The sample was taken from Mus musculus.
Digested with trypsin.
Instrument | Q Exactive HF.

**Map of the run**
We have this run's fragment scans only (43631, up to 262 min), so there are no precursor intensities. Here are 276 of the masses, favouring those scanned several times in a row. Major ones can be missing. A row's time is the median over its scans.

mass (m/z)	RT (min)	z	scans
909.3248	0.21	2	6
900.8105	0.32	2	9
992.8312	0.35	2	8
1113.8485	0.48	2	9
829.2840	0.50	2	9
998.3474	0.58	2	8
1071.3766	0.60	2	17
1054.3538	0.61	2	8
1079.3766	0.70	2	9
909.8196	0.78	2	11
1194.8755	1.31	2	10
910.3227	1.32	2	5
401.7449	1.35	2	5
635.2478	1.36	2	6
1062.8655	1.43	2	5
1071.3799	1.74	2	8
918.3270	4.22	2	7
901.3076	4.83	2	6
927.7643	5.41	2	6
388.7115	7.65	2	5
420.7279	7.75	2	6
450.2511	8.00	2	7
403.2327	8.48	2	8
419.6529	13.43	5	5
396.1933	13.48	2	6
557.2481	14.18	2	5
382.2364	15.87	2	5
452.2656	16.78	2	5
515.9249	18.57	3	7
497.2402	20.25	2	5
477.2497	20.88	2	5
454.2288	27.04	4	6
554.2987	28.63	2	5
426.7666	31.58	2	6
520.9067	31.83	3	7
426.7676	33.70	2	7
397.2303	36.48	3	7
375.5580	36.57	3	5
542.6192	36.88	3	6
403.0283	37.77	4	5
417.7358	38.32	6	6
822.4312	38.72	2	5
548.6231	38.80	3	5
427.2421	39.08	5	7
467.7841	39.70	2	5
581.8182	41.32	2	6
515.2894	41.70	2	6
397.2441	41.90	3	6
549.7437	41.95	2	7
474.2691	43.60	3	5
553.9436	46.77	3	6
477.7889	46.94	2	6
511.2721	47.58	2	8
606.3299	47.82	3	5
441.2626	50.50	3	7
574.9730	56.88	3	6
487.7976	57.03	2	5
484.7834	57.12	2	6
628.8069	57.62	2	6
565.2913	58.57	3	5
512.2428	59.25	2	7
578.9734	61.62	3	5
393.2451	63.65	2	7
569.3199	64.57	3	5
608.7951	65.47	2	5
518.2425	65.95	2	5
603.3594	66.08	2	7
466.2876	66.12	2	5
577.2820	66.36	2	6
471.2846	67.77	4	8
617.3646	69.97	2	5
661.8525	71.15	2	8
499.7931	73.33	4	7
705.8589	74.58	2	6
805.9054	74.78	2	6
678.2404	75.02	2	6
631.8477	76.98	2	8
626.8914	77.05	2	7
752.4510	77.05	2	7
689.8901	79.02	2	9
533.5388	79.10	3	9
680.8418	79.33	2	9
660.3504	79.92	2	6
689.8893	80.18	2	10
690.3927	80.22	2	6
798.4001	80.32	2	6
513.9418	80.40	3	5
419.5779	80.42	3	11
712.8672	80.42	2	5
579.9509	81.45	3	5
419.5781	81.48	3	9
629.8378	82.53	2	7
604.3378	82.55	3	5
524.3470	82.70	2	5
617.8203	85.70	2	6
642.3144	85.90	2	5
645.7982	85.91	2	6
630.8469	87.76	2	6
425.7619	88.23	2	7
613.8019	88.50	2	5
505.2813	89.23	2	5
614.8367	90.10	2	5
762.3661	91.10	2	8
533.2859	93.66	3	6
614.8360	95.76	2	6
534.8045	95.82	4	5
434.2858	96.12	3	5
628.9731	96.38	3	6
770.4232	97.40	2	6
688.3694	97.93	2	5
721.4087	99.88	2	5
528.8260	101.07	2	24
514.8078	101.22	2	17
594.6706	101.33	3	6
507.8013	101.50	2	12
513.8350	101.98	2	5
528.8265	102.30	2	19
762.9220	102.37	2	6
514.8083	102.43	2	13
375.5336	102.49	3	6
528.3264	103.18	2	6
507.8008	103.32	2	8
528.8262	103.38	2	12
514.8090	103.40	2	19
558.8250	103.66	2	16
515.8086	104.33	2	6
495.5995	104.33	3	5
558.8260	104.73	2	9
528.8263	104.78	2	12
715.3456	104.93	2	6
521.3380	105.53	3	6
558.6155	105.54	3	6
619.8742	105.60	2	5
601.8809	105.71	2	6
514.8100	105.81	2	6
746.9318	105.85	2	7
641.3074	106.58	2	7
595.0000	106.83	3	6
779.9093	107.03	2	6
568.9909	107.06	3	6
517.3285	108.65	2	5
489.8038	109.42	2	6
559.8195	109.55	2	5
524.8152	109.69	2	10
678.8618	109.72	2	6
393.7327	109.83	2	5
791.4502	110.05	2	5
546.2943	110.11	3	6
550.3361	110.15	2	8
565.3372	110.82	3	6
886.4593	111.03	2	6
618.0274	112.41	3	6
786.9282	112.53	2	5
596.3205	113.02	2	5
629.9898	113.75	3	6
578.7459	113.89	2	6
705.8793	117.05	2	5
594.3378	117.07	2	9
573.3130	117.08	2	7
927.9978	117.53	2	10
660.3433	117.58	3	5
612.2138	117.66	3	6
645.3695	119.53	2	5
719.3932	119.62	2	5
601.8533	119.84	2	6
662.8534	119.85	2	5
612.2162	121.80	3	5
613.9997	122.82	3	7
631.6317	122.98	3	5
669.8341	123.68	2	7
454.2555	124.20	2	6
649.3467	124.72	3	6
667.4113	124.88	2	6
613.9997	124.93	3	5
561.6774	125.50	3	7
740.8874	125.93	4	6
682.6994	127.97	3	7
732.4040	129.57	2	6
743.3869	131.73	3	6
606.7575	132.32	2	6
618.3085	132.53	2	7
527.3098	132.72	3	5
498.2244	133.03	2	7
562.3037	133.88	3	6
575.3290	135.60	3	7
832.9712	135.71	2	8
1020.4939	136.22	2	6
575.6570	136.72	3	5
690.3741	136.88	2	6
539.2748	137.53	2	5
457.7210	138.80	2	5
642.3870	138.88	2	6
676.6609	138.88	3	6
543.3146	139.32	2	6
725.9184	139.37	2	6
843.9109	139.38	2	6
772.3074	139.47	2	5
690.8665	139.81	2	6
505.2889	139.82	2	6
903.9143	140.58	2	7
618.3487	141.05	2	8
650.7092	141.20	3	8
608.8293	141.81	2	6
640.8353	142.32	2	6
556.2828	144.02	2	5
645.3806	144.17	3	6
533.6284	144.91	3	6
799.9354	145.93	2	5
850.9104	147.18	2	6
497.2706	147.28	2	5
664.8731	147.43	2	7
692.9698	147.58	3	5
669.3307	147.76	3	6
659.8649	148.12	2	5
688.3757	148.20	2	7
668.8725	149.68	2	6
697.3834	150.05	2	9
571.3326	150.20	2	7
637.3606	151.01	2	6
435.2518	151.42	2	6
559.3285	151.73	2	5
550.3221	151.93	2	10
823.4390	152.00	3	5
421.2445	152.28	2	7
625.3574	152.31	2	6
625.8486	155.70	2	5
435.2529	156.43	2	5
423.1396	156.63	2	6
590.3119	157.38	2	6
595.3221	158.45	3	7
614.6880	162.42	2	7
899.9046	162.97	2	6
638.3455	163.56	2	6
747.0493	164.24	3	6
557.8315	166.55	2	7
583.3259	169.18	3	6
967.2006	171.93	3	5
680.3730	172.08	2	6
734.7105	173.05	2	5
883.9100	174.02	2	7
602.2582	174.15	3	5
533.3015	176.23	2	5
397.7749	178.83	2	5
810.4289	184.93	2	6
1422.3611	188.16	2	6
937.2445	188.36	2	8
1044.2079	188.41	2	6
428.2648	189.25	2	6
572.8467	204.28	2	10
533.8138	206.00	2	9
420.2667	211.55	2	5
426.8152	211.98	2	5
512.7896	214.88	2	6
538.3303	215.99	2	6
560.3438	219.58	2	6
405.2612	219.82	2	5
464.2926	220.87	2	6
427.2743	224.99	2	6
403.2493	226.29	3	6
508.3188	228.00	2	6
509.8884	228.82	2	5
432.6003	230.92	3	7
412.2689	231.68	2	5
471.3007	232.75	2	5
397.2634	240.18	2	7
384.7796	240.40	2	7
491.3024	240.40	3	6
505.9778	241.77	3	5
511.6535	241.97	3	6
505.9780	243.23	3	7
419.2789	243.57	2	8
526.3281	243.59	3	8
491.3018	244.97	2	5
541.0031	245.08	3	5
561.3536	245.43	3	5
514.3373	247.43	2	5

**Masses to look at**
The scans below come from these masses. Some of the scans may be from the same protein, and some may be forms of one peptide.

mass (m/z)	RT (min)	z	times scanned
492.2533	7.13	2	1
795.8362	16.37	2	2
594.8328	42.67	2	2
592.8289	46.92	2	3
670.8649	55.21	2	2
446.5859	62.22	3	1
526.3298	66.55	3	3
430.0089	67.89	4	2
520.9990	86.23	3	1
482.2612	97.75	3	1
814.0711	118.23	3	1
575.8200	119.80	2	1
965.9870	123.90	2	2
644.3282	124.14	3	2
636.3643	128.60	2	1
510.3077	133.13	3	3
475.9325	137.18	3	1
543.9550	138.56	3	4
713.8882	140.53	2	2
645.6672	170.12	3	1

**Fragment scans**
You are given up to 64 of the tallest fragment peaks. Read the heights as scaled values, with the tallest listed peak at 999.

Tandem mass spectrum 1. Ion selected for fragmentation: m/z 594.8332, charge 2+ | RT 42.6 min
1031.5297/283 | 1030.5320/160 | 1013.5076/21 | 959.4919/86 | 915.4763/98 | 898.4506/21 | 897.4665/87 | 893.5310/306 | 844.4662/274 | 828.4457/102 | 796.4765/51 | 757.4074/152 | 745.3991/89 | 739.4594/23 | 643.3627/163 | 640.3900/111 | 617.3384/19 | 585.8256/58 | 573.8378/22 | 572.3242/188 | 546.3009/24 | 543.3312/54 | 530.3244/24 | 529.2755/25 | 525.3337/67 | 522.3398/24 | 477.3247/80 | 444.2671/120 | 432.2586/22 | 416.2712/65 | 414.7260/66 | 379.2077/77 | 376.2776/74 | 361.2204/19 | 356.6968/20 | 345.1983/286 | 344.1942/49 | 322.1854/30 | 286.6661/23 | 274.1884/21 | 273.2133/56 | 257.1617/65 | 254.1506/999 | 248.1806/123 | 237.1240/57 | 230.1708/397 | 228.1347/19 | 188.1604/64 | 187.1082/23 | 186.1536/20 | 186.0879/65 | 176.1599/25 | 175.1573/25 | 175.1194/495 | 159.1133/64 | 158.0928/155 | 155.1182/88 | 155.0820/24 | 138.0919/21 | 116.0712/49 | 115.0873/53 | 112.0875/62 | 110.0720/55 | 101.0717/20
Interpretation: [TMT6plex]-DVQANASVR
How sure: very high, 99%
Close rivals: none close
Labelled peaks:
175.1194  y1
274.1884  y2
361.2204  y3
432.2586  y4
546.3009  y5
617.3384  y6
745.3991  y7
844.4662  y8
345.1983  b1
444.2671  b2
572.3242  b3
643.3627  b4
757.4074  b5
828.4457  b6
915.4763  b7
158.0928  y1-NH3
257.1617  y2-NH3
344.1942  y3-NH3
529.2755  y5-NH3
897.4665  b7-H2O
898.4506  b7-NH3
416.2712  a2
585.8256  precursor-H2O++
101.0717  imm Q
112.0875  imm R-NH3
230.1708  whole tag

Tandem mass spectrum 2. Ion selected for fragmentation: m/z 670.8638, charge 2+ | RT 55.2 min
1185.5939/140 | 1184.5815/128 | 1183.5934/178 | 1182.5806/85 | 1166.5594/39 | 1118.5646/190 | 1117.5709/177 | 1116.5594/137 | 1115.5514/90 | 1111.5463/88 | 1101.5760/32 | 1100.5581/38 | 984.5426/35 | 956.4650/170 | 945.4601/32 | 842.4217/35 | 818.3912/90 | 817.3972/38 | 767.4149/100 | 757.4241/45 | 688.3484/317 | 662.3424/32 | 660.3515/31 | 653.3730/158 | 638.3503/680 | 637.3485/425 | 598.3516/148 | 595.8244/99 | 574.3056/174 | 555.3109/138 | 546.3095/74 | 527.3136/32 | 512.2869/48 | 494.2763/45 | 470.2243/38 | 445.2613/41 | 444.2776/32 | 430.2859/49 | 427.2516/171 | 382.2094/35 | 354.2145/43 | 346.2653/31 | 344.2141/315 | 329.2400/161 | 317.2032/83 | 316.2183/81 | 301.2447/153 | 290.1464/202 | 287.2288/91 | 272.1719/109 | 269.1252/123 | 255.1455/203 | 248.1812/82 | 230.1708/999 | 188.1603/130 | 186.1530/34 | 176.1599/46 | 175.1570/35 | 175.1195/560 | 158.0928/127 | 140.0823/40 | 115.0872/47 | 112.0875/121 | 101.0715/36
Interpretation: [TMT6plex]-SQENPGNLPR
How sure: very high, 99%
Close rivals: none close
Labelled peaks:
175.1195  y1
272.1719  y2
653.3730  y6
767.4149  y7
317.2032  b1
445.2613  b2
574.3056  b3
688.3484  b4
842.4217  b6
956.4650  b7
158.0928  y1-NH3
255.1455  y2-NH3
427.2516  b2-H2O
546.3095  a3
660.3515  a4
662.3424  precursor-NH3++
269.1252  internal NPG
382.2094  internal PGNL
101.0715  imm Q
112.0875  imm R-NH3
230.1708  whole tag

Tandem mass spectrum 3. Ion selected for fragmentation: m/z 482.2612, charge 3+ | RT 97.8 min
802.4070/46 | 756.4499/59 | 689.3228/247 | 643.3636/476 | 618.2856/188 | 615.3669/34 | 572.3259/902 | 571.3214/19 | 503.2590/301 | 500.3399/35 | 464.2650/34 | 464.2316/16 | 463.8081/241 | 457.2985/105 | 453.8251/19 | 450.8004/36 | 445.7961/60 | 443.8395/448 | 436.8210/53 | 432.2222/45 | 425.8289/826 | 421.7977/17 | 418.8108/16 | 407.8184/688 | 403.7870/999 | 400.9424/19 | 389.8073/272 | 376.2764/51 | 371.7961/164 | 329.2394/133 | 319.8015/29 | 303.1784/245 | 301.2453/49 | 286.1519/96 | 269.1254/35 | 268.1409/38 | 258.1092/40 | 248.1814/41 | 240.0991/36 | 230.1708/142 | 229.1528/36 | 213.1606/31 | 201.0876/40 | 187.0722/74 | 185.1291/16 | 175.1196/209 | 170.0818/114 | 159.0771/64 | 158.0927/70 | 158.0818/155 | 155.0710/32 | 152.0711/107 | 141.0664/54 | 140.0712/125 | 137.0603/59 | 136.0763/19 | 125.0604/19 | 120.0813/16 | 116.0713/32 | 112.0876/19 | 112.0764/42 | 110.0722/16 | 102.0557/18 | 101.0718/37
Interpretation: [TMT6plex]-VQDAIADAEQR
How sure: very high, 99%
Close rivals: none close
Labelled peaks:
175.1196  y1
303.1784  y2
432.2222  y3
503.2590  y4
618.2856  y5
689.3228  y6
802.4070  y7
329.2394  b1
457.2985  b2
572.3259  b3
643.3636  b4
756.4499  b5
158.0927  y1-NH3
286.1519  y2-NH3
301.2453  a1
615.3669  a4
258.1092  internal ADA
101.0718  imm Q
102.0557  imm E
112.0876  imm R-NH3
230.1708  whole tag

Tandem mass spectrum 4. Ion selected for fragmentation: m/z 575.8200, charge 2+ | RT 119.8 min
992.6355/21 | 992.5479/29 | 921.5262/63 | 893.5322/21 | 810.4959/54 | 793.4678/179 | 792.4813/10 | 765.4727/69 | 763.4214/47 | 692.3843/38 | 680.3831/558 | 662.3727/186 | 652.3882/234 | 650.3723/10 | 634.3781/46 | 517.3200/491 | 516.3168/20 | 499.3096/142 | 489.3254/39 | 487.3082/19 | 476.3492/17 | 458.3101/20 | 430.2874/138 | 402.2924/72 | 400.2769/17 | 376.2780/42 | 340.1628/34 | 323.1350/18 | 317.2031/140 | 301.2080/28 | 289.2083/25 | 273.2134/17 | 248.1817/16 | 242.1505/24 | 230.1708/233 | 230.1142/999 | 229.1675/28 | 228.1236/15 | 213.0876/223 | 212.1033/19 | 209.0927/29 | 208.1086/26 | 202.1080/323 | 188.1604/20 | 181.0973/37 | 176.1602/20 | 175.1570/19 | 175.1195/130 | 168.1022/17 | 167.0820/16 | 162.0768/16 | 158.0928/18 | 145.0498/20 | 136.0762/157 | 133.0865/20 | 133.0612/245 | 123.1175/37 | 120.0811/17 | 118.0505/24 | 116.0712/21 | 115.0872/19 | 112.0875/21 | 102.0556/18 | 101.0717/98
Interpretation: [TMT6plex]-SISYIQPN
How sure: very high, 99%
Close rivals: none close
Labelled peaks:
133.0612  y1
230.1142  y2
317.2031  b1
430.2874  b2
517.3200  b3
680.3831  b4
793.4678  b5
921.5262  b6
212.1033  y2-H2O
213.0876  y2-NH3
340.1628  y3-H2O
499.3096  b3-H2O
662.3727  b4-H2O
289.2083  a1
402.2924  a2
489.3254  a3
652.3882  a4
765.4727  a5
893.5322  a6
242.1505  internal IQ
101.0717  imm Q
136.0762  imm Y
230.1708  whole tag

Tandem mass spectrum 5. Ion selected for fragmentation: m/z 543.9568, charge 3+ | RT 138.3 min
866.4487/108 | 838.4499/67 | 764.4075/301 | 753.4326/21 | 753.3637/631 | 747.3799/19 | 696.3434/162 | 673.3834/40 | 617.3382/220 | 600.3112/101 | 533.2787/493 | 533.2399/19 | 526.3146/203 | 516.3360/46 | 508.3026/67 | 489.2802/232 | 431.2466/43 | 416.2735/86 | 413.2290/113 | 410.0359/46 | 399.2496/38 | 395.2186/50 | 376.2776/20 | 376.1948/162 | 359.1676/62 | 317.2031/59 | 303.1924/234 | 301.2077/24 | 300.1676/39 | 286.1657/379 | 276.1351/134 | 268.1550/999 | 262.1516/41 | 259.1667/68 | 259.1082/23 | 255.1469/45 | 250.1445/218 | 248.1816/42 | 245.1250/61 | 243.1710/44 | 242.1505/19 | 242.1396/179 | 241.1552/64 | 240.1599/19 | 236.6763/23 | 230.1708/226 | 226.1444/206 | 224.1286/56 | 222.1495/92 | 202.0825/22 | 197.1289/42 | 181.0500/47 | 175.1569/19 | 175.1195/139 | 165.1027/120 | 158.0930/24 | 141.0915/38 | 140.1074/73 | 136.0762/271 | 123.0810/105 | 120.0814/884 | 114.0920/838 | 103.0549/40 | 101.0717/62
Interpretation: [TMT6plex]-STDYGIFQINSR
How sure: very high, 99%
Close rivals: none close
Labelled peaks:
175.1195  y1
262.1516  y2
376.1948  y3
489.2802  y4
617.3382  y5
764.4075  y6
317.2031  b1
533.2787  b3
696.3434  b4
753.3637  b5
866.4487  b6
158.0930  y1-NH3
245.1250  y2-NH3
359.1676  y3-NH3
600.3112  y5-NH3
300.1676  y5-H2O++
747.3799  y6-NH3
838.4499  a6
202.0825  internal NS
242.1505  internal QI
276.1351  internal FQ
101.0717  imm Q
120.0814  imm F
136.0762  imm Y
230.1708  whole tag

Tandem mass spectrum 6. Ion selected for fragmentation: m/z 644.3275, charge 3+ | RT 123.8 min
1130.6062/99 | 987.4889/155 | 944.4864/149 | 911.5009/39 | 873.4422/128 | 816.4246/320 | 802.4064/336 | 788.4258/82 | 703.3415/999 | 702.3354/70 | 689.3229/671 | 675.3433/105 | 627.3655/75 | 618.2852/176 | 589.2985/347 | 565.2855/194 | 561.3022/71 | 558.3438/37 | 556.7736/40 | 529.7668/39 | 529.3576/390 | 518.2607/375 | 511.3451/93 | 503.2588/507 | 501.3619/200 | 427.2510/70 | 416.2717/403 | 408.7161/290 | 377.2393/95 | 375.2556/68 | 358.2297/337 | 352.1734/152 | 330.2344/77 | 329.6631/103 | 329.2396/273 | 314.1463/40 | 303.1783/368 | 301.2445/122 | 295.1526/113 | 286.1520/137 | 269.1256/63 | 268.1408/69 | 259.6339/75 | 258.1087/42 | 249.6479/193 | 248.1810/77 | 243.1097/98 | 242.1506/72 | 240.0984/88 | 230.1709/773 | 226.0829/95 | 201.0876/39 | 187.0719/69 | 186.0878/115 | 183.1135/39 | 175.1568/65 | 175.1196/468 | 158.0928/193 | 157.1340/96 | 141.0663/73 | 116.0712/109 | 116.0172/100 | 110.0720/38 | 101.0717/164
Interpretation: [TMT6plex]-QC[Carbamidomethyl]ANLQNAIADAEQR
How sure: very high, 99%
Close rivals: none close
Labelled peaks:
175.1196  y1
303.1783  y2
503.2588  y4
618.2852  y5
689.3229  y6
802.4064  y7
873.4422  y8
987.4889  y9
358.2297  b1
518.2607  b2
589.2985  b3
703.3415  b4
816.4246  b5
944.4864  b6
158.0928  y1-NH3
286.1520  y2-NH3
330.2344  a1
561.3022  a3
675.3433  a4
788.4258  a5
186.0878  internal AN
187.0719  internal AD
201.0876  internal AE
240.0984  internal EQ-H2O
242.1506  internal LQ
243.1097  internal QN
258.1087  internal EQ
314.1463  internal QNA
101.0717  imm Q
230.1709  whole tag

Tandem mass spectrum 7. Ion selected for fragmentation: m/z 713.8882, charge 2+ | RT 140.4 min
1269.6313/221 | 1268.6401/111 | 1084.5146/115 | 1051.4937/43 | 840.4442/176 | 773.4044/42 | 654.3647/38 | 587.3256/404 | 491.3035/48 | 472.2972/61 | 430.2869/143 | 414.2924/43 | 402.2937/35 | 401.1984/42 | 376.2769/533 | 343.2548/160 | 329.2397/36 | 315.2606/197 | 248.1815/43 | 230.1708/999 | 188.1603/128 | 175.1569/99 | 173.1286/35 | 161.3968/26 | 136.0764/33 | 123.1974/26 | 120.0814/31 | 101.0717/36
Interpretation: [TMT6plex]-IQ[Deamidated]DWYDK[TMT6plex]
How sure: very high, 99%
Close rivals: none close
Labelled peaks:
376.2769  y1
491.3035  y2
654.3647  y3
840.4442  y4
1084.5146  y6
343.2548  b1
472.2972  b2
587.3256  b3
773.4044  b4
1051.4937  b6
315.2606  a1
136.0764  imm Y
230.1708  whole tag

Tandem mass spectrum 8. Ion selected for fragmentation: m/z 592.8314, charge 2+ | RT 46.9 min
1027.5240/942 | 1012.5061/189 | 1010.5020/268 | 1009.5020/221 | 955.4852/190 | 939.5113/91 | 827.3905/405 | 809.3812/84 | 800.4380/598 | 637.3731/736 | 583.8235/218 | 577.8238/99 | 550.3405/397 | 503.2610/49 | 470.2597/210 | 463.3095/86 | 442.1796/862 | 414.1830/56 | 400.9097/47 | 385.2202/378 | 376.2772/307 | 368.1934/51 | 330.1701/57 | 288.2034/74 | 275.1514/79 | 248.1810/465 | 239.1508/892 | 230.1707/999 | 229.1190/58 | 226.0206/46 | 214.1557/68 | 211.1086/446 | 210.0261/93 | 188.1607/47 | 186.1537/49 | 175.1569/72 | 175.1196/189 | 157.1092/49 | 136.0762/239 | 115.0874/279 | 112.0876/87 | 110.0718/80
Interpretation: [Acetyl]-SVRYSSSK[TMT6plex]
How sure: very high, 99%
Close rivals: none close
Labelled peaks:
376.2772  y1
463.3095  y2
550.3405  y3
637.3731  y4
800.4380  y5
229.1190  b2
385.2202  b3
809.3812  b7
939.5113  y6-NH3
470.2597  y6-NH3++
211.1086  b2-H2O
368.1934  b3-NH3
583.8235  precursor-H2O++
112.0876  imm R-NH3
136.0762  imm Y
230.1707  whole tag

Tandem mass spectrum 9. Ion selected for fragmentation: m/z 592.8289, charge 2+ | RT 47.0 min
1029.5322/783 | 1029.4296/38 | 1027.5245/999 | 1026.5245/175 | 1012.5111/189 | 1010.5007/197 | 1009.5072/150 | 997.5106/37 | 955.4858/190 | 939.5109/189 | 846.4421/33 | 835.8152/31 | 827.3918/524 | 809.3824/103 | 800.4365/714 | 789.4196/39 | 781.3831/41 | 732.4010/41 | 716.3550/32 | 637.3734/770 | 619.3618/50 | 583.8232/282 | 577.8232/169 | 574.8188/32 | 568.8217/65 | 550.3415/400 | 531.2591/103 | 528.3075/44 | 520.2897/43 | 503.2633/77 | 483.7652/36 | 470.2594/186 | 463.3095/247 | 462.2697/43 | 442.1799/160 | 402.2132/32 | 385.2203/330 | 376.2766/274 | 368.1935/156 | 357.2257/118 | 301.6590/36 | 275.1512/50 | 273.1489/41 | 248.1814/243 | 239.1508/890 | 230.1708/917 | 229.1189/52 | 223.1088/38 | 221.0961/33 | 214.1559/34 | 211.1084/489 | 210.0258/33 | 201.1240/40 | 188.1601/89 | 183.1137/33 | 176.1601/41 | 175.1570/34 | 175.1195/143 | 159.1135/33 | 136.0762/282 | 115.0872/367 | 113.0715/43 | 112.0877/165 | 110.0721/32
Same precursor as scan 8 and at about the same time. Recurring here: scan 8's b2, b3, b7, y1, y2, y3, y4 and y5.
Interpretation: [Acetyl]-SVRYSSSK[TMT6plex]
How sure: very high, 99%
Close rivals: none close
Labelled peaks:
376.2766  y1
463.3095  y2
550.3415  y3
637.3734  y4
800.4365  y5
528.3075  y7++
229.1189  b2
385.2203  b3
809.3824  b7
619.3618  y4-H2O
939.5109  y6-NH3
470.2594  y6-NH3++
211.1084  b2-H2O
368.1935  b3-NH3
531.2591  b4-NH3
201.1240  a2
357.2257  a3
781.3831  a7
583.8232  precursor-H2O++
112.0877  imm R-NH3
136.0762  imm Y
230.1708  whole tag

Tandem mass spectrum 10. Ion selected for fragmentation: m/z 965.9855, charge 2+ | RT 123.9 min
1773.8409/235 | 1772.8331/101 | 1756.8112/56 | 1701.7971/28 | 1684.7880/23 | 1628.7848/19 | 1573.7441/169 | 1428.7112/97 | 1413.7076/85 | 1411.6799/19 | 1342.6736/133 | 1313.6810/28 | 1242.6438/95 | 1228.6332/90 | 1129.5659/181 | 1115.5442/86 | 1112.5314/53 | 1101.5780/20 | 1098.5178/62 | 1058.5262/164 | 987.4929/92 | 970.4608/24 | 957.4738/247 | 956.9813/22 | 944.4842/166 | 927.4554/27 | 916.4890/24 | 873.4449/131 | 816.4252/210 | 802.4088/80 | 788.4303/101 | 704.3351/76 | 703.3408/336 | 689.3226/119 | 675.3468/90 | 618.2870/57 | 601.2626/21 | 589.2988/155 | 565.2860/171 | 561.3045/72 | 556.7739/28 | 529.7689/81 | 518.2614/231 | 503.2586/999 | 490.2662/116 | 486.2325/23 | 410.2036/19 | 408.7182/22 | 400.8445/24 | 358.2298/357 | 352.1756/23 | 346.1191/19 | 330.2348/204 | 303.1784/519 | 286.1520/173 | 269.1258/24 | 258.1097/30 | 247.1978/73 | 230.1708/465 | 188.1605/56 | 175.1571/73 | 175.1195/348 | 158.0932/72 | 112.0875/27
Same neutral mass as scan 6, at another charge and at about the same time. Shared peaks include scan 6's y1, y2, y4, y5, y6, y7, y8 and y9.
Interpretation: [TMT6plex]-QC[Carbamidomethyl]ANLQNAIADAEQR
How sure: very high, 99%
Close rivals: none close
Labelled peaks:
175.1195  y1
303.1784  y2
503.2586  y4
618.2870  y5
689.3226  y6
802.4088  y7
873.4449  y8
987.4929  y9
1115.5442  y10
1228.6332  y11
1342.6736  y12
1413.7076  y13
1573.7441  y14
358.2298  b1
518.2614  b2
589.2988  b3
703.3408  b4
816.4252  b5
944.4842  b6
1058.5262  b7
1129.5659  b8
1242.6438  b9
1313.6810  b10
1428.7112  b11
1628.7848  b13
158.0932  y1-NH3
286.1520  y2-NH3
486.2325  y4-NH3
601.2626  y5-NH3
970.4608  y9-NH3
1098.5178  y10-NH3
927.4554  b6-NH3
1112.5314  b8-NH3
1411.6799  b11-NH3
330.2348  a1
490.2662  a2
561.3045  a3
675.3468  a4
788.4303  a5
916.4890  a6
956.9813  precursor-H2O++
957.4738  precursor-NH3++
258.1097  internal EQ
346.1191  internal C[Carbamidomethyl]AN
112.0875  imm R-NH3
230.1708  whole tag

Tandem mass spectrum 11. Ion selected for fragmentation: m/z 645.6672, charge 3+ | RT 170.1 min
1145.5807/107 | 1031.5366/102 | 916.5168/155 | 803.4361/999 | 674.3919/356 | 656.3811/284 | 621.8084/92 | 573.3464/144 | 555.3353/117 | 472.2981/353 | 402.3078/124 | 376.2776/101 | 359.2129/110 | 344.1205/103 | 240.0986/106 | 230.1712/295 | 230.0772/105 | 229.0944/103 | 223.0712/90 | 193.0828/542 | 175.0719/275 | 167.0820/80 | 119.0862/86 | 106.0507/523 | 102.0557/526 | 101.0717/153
Interpretation: [TMT6plex]-ELTTEIDNNIEQISS
How sure: very high, 99%
Close rivals: none close
Labelled peaks:
106.0507  y1
193.0828  y2
359.2129  b1
472.2981  b2
573.3464  b3
674.3919  b4
803.4361  b5
916.5168  b6
1031.5366  b7
1145.5807  b8
175.0719  y2-H2O
555.3353  b3-H2O
656.3811  b4-H2O
229.0944  internal NN
230.0772  internal DN
344.1205  internal DNN
101.0717  imm Q
102.0557  imm E
230.1712  whole tag

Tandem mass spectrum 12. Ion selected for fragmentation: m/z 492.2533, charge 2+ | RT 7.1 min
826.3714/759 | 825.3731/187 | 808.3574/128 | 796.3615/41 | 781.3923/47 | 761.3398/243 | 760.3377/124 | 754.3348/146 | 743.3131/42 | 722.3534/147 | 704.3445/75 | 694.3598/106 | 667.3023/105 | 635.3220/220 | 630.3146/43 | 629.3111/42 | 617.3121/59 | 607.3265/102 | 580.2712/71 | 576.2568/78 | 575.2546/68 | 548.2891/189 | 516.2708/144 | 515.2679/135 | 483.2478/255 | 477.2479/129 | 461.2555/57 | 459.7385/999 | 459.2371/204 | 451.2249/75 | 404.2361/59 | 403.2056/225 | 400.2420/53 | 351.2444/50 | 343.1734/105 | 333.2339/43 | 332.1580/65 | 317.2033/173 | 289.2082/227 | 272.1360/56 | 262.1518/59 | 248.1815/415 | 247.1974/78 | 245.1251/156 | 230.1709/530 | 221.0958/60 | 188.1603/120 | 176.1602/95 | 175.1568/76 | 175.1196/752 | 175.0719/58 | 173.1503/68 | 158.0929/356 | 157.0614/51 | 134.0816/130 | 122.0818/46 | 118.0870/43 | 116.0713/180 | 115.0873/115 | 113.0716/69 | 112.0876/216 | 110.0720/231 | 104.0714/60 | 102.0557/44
Interpretation: [TMT6plex]-SSSGSSSR
How sure: very high, 98%
Close rivals: none close
Labelled peaks:
175.1196  y1
262.1518  y2
580.2712  y6
667.3023  y7
317.2033  b1
404.2361  b2
548.2891  b4
635.3220  b5
722.3534  b6
158.0929  y1-NH3
245.1251  y2-NH3
332.1580  y3-NH3
617.3121  b5-H2O
704.3445  b6-H2O
289.2082  a1
607.3265  a5
694.3598  a6
483.2478  precursor-H2O++
112.0876  imm R-NH3
230.1709  whole tag

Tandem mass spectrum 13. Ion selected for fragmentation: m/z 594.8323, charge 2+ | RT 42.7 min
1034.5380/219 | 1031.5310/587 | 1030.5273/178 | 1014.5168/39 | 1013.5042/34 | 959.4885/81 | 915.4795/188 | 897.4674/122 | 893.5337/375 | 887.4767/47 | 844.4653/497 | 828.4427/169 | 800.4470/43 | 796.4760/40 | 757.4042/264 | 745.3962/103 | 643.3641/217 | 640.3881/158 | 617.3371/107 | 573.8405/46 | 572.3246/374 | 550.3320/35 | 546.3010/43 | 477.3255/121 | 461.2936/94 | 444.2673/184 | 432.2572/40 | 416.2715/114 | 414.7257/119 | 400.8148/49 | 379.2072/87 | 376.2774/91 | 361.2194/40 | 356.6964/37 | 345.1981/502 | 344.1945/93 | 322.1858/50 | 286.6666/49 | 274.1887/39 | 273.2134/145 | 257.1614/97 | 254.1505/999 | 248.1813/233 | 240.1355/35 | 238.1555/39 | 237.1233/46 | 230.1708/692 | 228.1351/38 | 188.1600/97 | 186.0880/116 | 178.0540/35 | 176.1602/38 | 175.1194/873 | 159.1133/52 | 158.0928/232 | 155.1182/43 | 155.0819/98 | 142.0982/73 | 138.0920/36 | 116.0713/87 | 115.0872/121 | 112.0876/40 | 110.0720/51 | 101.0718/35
Same precursor as scan 1 and at about the same time. The peaks in common include that scan's y1, y2, y3, y4, y5, y6, y7 and y8.
Interpretation: [TMT6plex]-DVQANASVR
How sure: very high, 99%
Close rivals: none close
Labelled peaks:
175.1194  y1
274.1887  y2
361.2194  y3
432.2572  y4
546.3010  y5
617.3371  y6
745.3962  y7
844.4653  y8
345.1981  b1
444.2673  b2
572.3246  b3
643.3641  b4
757.4042  b5
828.4427  b6
915.4795  b7
158.0928  y1-NH3
257.1614  y2-NH3
344.1945  y3-NH3
897.4674  b7-H2O
416.2715  a2
800.4470  a6
887.4767  a7
186.0880  internal AN
228.1351  internal VQ
101.0718  imm Q
112.0876  imm R-NH3
230.1708  whole tag

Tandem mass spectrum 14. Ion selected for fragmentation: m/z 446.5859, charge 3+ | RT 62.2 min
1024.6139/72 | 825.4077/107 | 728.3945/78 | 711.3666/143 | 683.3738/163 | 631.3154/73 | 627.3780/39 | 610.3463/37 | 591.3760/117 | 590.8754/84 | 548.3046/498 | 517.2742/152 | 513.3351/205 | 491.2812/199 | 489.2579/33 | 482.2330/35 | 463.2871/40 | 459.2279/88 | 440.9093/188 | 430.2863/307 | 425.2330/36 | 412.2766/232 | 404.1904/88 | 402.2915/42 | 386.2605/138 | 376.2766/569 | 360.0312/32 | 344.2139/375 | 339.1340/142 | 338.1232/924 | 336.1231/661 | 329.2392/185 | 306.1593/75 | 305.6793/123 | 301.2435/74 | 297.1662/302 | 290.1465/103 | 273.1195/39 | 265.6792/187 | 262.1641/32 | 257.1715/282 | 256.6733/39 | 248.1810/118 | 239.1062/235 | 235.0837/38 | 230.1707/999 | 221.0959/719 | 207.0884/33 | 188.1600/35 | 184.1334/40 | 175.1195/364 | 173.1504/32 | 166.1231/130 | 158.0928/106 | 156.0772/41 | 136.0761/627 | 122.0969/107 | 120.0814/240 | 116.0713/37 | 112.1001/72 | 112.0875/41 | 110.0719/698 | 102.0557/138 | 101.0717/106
Interpretation: [TMT6plex]-NFGYNHK[TMT6plex]
How sure: very high, 99%
Close rivals: none close
Labelled peaks:
376.2766  y1
513.3351  y2
257.1715  y2++
627.3780  y3
344.2139  b1
491.2812  b2
548.3046  b3
711.3666  b4
825.4077  b5
610.3463  y3-NH3
305.6793  y3-NH3++
489.2579  y6-NH3++
463.2871  a2
683.3738  a4
440.9093  precursor-NH3+++
110.0719  imm H
120.0814  imm F
136.0761  imm Y
230.1707  whole tag

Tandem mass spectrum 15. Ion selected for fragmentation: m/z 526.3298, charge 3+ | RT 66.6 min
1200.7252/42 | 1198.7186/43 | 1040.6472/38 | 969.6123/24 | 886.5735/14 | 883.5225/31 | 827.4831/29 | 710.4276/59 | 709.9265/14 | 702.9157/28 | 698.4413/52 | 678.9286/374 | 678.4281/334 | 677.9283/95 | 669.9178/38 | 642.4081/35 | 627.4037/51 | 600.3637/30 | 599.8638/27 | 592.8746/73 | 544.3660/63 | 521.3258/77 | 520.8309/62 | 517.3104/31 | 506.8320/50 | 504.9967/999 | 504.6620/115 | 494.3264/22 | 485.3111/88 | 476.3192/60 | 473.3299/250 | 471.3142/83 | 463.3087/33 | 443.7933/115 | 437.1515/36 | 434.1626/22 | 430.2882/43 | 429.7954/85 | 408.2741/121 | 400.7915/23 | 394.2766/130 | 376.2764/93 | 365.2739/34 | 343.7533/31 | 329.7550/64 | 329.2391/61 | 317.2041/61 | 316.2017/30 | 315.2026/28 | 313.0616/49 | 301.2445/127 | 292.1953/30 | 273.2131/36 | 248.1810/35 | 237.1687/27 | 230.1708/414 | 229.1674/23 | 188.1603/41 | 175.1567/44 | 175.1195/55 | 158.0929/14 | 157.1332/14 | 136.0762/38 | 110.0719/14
Interpretation: [TMT6plex]-VK[TMT6plex]EAM[Oxidation]APK[TMT6plex]
How sure: very high, 99%
Close rivals: none close
Labelled peaks:
376.2764  y1
473.3299  y2
237.1687  y2++
544.3660  y3
329.2391  b1
343.7533  b2++
408.2741  b3++
886.5735  b4
443.7933  b4++
517.3104  b5++
627.4037  y4-CH4SO
698.4413  y5-CH4SO
827.4831  y6-CH4SO
969.6123  b5-CH4SO
1040.6472  b6-CH4SO
301.2445  a1
504.9967  precursor-CH4SO+++
230.1708  whole tag

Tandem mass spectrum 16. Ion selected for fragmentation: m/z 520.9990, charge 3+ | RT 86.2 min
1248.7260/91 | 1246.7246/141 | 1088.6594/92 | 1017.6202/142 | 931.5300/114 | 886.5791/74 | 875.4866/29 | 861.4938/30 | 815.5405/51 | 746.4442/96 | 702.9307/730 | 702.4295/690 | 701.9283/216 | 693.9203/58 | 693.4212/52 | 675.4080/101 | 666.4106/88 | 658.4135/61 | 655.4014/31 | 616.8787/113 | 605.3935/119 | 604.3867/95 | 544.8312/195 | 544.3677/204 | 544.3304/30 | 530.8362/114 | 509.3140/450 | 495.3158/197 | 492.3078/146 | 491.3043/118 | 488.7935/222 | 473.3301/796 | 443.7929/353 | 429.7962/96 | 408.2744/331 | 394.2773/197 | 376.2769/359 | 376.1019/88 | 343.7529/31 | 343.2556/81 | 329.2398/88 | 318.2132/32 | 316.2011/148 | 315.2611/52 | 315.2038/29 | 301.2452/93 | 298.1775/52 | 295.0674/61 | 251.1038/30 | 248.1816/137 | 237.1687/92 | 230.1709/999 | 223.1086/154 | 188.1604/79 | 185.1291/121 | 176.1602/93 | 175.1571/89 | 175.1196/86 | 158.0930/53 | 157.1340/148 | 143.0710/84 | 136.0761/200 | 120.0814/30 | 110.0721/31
Relative to scan 15, this peptide measures about 15.99 Da lighter. Recurring here: that scan's b2++, b3++, b4, b4++, y1, y2, y2++ and y3. Moved by the same mass, divided by the ion's charge: scan 15's b5++ to 509.3140.
Interpretation: [TMT6plex]-VK[TMT6plex]EAMAPK[TMT6plex]
How sure: very high, 99%
Close rivals: none close
Labelled peaks:
376.2769  y1
473.3301  y2
237.1687  y2++
544.3677  y3
675.4080  y4
746.4442  y5
875.4866  y6
616.8787  y7++
329.2398  b1
343.7529  b2++
815.5405  b3
408.2744  b3++
886.5791  b4
443.7929  b4++
1017.6202  b5
509.3140  b5++
1088.6594  b6
544.8312  b6++
301.2452  a1
230.1709  whole tag

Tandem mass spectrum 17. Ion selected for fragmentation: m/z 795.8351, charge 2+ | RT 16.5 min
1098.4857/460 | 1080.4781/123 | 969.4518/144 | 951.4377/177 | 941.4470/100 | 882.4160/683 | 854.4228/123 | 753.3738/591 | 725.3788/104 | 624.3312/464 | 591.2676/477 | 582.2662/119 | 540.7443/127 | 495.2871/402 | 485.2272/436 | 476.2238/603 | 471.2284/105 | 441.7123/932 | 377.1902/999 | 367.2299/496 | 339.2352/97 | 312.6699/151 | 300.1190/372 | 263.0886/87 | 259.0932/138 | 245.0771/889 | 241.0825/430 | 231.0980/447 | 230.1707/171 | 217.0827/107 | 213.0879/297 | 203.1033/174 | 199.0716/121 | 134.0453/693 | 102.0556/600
Interpretation: [TMT6plex]-HQEEESETEED
How sure: very high, 99%
Close rivals: none close
Labelled peaks:
134.0453  y1
263.0886  y2
367.2299  b1
495.2871  b2
624.3312  b3
753.3738  b4
882.4160  b5
441.7123  b5++
969.4518  b6
485.2272  b6++
1098.4857  b7
245.0771  y2-H2O
951.4377  b6-H2O
476.2238  b6-H2O++
1080.4781  b7-H2O
540.7443  b7-H2O++
591.2676  b8-H2O++
339.2352  a1
725.3788  a4
854.4228  a5
199.0716  internal ES-H2O
203.1033  internal ET-CO
213.0879  internal ET-H2O
217.0827  internal ES
231.0980  internal ET
241.0825  internal EE-H2O
259.0932  internal EE
102.0556  imm E
230.1707  whole tag

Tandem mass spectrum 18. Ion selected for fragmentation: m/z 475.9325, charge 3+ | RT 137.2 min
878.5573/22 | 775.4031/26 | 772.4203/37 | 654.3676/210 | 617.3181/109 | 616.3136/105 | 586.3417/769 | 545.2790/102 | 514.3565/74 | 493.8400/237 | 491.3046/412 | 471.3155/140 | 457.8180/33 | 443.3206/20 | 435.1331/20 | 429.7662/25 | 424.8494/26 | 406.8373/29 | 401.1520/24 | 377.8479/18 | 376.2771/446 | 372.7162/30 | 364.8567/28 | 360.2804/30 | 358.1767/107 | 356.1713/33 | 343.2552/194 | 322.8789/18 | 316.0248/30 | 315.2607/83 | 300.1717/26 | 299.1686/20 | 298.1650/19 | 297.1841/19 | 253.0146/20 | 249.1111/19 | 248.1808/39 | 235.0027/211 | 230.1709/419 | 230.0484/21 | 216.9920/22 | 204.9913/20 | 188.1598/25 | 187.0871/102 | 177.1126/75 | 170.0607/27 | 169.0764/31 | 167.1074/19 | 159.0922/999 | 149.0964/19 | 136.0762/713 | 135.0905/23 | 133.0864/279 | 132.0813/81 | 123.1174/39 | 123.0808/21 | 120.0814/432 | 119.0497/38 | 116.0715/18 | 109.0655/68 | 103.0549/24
Compared with scan 7, this peptide measures about 0.99 Da lighter. Recurring here: scan 7's b1, y1, y2 and y3. Moved by the same mass: scan 7's b2 to 471.3155, b3 to 586.3417, b4 to 772.4203.
Interpretation: [TMT6plex]-IQDWYDK[TMT6plex]
How sure: high, 95%
Close rivals: none close
Labelled peaks:
376.2771  y1
491.3046  y2
654.3676  y3
343.2552  b1
471.3155  b2
586.3417  b3
772.4203  b4
315.2607  a1
443.3206  a2
136.0762  imm Y
159.0922  imm W
230.1709  whole tag

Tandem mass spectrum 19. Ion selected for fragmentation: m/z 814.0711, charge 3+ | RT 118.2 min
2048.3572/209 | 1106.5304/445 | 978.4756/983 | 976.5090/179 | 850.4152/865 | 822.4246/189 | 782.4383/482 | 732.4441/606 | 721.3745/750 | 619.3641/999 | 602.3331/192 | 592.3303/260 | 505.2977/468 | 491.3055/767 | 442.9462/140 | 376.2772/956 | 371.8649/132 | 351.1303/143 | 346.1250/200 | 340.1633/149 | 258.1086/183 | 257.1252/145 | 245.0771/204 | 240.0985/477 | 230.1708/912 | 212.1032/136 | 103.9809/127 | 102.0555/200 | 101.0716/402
Interpretation: [TMT6plex]-FQSEEQQQTEDELQDK[TMT6plex]
How sure: very high, 99%
Close rivals: none close
Labelled peaks:
376.2772  y1
491.3055  y2
619.3641  y3
732.4441  y4
976.5090  y6
505.2977  b2
592.3303  b3
721.3745  b4
850.4152  b5
978.4756  b6
1106.5304  b7
602.3331  y3-NH3
822.4246  a5
240.0985  internal EQ-H2O
245.0771  internal ED
257.1252  internal QQ
258.1086  internal EQ
346.1250  internal SEE
101.0716  imm Q
102.0555  imm E
230.1708  whole tag

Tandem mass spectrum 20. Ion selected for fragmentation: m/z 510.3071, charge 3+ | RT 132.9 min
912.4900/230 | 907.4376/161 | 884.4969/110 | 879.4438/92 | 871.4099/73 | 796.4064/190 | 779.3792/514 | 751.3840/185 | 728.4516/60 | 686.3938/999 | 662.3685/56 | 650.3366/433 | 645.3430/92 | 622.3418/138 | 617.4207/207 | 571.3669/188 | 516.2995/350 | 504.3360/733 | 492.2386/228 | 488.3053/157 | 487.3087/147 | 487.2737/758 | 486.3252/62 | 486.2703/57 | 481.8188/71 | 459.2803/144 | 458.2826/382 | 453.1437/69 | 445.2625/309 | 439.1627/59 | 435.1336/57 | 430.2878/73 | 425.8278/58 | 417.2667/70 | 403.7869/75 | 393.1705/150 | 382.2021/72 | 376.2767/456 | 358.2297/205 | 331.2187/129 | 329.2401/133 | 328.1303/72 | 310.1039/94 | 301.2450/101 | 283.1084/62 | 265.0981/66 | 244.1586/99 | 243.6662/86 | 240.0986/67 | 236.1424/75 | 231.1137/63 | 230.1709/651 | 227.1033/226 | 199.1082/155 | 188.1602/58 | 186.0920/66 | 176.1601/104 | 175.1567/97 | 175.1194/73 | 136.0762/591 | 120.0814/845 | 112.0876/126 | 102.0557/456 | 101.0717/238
Interpretation: [TMT6plex]-VELDPEIQK[TMT6plex]
How sure: low, 50%
Close rivals: [TMT6plex]-VEIDPEIQK[TMT6plex] - low, 50%
Leucine and isoleucine cannot be told apart here.
Labelled peaks (first sequence):
376.2767  y1
504.3360  y2
617.4207  y3
329.2401  b1
458.2826  b2
571.3669  b3
686.3938  b4
912.4900  b6
486.3252  y2-H2O
487.3087  y2-NH3
244.1586  y2-NH3++
728.4516  y4-H2O
301.2450  a1
430.2878  a2
884.4969  a6
101.0717  imm Q
102.0557  imm E
230.1709  whole tag

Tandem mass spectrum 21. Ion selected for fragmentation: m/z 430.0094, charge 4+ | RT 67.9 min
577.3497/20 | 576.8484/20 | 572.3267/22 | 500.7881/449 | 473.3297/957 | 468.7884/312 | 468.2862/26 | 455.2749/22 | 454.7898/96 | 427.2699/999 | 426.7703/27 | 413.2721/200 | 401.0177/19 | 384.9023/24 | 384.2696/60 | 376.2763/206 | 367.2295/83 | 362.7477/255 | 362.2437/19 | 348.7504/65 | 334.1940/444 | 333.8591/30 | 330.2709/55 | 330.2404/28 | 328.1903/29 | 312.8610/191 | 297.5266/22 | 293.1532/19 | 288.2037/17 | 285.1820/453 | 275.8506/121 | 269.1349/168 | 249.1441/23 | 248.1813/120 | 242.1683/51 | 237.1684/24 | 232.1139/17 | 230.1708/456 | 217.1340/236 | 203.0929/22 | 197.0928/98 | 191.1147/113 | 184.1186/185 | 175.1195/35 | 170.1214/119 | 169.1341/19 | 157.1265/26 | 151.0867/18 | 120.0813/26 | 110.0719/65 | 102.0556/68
Interpretation: [TMT6plex]-HK[TMT6plex]EM[Oxidation]PFPK[TMT6plex]
How sure: high, 95%
Close rivals: none close
Labelled peaks:
376.2763  y1
473.3297  y2
237.1684  y2++
367.2295  b1
184.1186  b1++
362.7477  b2++
242.1683  b2+++
427.2699  b3++
285.1820  b3+++
500.7881  b4++
334.1940  b4+++
102.0556  imm E
110.0719  imm H
120.0813  imm F
230.1708  whole tag

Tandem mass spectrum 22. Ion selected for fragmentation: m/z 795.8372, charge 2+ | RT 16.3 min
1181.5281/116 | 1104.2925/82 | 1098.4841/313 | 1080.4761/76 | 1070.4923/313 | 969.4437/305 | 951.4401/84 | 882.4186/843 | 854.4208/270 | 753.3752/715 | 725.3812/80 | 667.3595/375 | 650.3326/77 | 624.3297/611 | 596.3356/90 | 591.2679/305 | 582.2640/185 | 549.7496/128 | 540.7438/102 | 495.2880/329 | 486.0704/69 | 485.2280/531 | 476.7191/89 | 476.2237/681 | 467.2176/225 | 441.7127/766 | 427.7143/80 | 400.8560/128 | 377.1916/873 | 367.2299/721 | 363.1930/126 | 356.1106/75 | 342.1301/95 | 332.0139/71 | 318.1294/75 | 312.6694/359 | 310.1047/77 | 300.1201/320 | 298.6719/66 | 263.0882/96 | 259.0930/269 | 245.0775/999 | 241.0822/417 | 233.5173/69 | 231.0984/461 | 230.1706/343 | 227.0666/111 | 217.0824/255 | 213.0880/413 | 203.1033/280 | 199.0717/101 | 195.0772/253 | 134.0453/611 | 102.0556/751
Same precursor as scan 17 and at about the same time. Shared peaks include that scan's b4, b5, b5++, b6, b6++, b7, y1 and y2.
Interpretation: [TMT6plex]-HQEEESETEED
How sure: very high, 99%
Close rivals: none close
Labelled peaks:
134.0453  y1
263.0882  y2
367.2299  b1
495.2880  b2
624.3297  b3
753.3752  b4
882.4186  b5
441.7127  b5++
969.4437  b6
485.2280  b6++
1098.4841  b7
549.7496  b7++
245.0775  y2-H2O
951.4401  b6-H2O
476.2237  b6-H2O++
476.7191  b6-NH3++
1080.4761  b7-H2O
540.7438  b7-H2O++
1181.5281  b8-H2O
591.2679  b8-H2O++
596.3356  a3
725.3812  a4
854.4208  a5
1070.4923  a7
199.0717  internal ES-H2O
203.1033  internal ET-CO
213.0880  internal ET-H2O
217.0824  internal ES
231.0984  internal ET
241.0822  internal EE-H2O
259.0930  internal EE
300.1201  internal SET-H2O
318.1294  internal SET
102.0556  imm E
230.1706  whole tag

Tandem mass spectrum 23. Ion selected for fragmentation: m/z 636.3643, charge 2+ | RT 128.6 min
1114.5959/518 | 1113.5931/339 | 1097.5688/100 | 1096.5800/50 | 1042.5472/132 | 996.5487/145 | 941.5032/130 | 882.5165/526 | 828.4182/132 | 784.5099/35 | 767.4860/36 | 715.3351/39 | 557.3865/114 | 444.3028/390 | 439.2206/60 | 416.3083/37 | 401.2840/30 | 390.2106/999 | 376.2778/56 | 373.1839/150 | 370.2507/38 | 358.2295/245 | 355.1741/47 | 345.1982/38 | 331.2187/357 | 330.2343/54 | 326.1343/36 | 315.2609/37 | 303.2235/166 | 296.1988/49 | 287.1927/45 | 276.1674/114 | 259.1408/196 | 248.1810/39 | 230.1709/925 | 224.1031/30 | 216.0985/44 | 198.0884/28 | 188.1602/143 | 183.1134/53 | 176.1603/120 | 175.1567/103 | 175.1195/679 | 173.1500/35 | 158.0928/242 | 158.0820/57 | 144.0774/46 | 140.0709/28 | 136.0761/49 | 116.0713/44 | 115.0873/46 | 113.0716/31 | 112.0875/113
Interpretation: [TMT6plex]-TLLD[Dehydrated]IDNTR
How sure: moderate, 75%
Close rivals: [TMT6plex]-TLLDID[Dehydrated]NTR - very low, 15%
These differ only in where the modification sits.
Labelled peaks (first sequence):
175.1195  y1
276.1674  y2
390.2106  y3
715.3351  y6
828.4182  y7
941.5032  y8
331.2187  b1
444.3028  b2
557.3865  b3
767.4860  b5
882.5165  b6
996.5487  b7
158.0928  y1-NH3
259.1408  y2-NH3
373.1839  y3-NH3
303.2235  a1
416.3083  a2
198.0884  internal NT-H2O
216.0985  internal NT
326.1343  internal D[Dehydrated]ID
439.2206  internal LD[Dehydrated]ID
112.0875  imm R-NH3
230.1709  whole tag

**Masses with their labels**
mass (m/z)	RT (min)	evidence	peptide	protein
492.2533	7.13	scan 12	[TMT6plex]-SSSGSSSR	-
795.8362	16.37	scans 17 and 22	[TMT6plex]-HQEEESETEED	-
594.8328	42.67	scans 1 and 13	[TMT6plex]-DVQANASVR	Slc30a8
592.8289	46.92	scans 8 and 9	[Acetyl]-SVRYSSSK[TMT6plex]	-
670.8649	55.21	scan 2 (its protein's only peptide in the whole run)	[TMT6plex]-SQENPGNLPR	Fam234a (rests on one peptide)
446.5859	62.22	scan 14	[TMT6plex]-NFGYNHK[TMT6plex]	Slc30a8
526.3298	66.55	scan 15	[TMT6plex]-VK[TMT6plex]EAM[Oxidation]APK[TMT6plex]	CSN2 of Bos taurus, a contaminant
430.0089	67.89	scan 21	[TMT6plex]-HK[TMT6plex]EM[Oxidation]PFPK[TMT6plex]	CSN2 of Bos taurus, a contaminant
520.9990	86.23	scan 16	[TMT6plex]-VK[TMT6plex]EAMAPK[TMT6plex]	CSN2 of Bos taurus, a contaminant
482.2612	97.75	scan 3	[TMT6plex]-VQDAIADAEQR	-
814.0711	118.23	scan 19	[TMT6plex]-FQSEEQQQTEDELQDK[TMT6plex]	CSN2 of Bos taurus, a contaminant
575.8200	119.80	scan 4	[TMT6plex]-SISYIQPN	Myadm
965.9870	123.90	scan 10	[TMT6plex]-QC[Carbamidomethyl]ANLQNAIADAEQR	-
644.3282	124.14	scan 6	[TMT6plex]-QC[Carbamidomethyl]ANLQNAIADAEQR	-
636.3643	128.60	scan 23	[TMT6plex]-TLLD[Dehydrated]IDNTR (site uncertain)	-
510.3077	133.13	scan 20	[TMT6plex]-VELDPEIQK[TMT6plex] (I or L uncertain)	-
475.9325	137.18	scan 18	[TMT6plex]-IQDWYDK[TMT6plex]	-
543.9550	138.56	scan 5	[TMT6plex]-STDYGIFQINSR	-
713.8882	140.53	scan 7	[TMT6plex]-IQ[Deamidated]DWYDK[TMT6plex]	-
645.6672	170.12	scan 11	[TMT6plex]-ELTTEIDNNIEQISS	-

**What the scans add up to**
- Scans 1, 13 and 14: 2 peptides of Proton-coupled zinc antiporter SLC30A8 (Slc30a8, Q8BGG0). These scans cover residues 199-214 of its 367 residues.
- Scans 15, 16, 19 and 21: 3 peptides of Beta-casein (CSN2, P02666, Bos taurus), a common contaminant. These scans cover residues 48-63 and 113-128 of its 224 residues.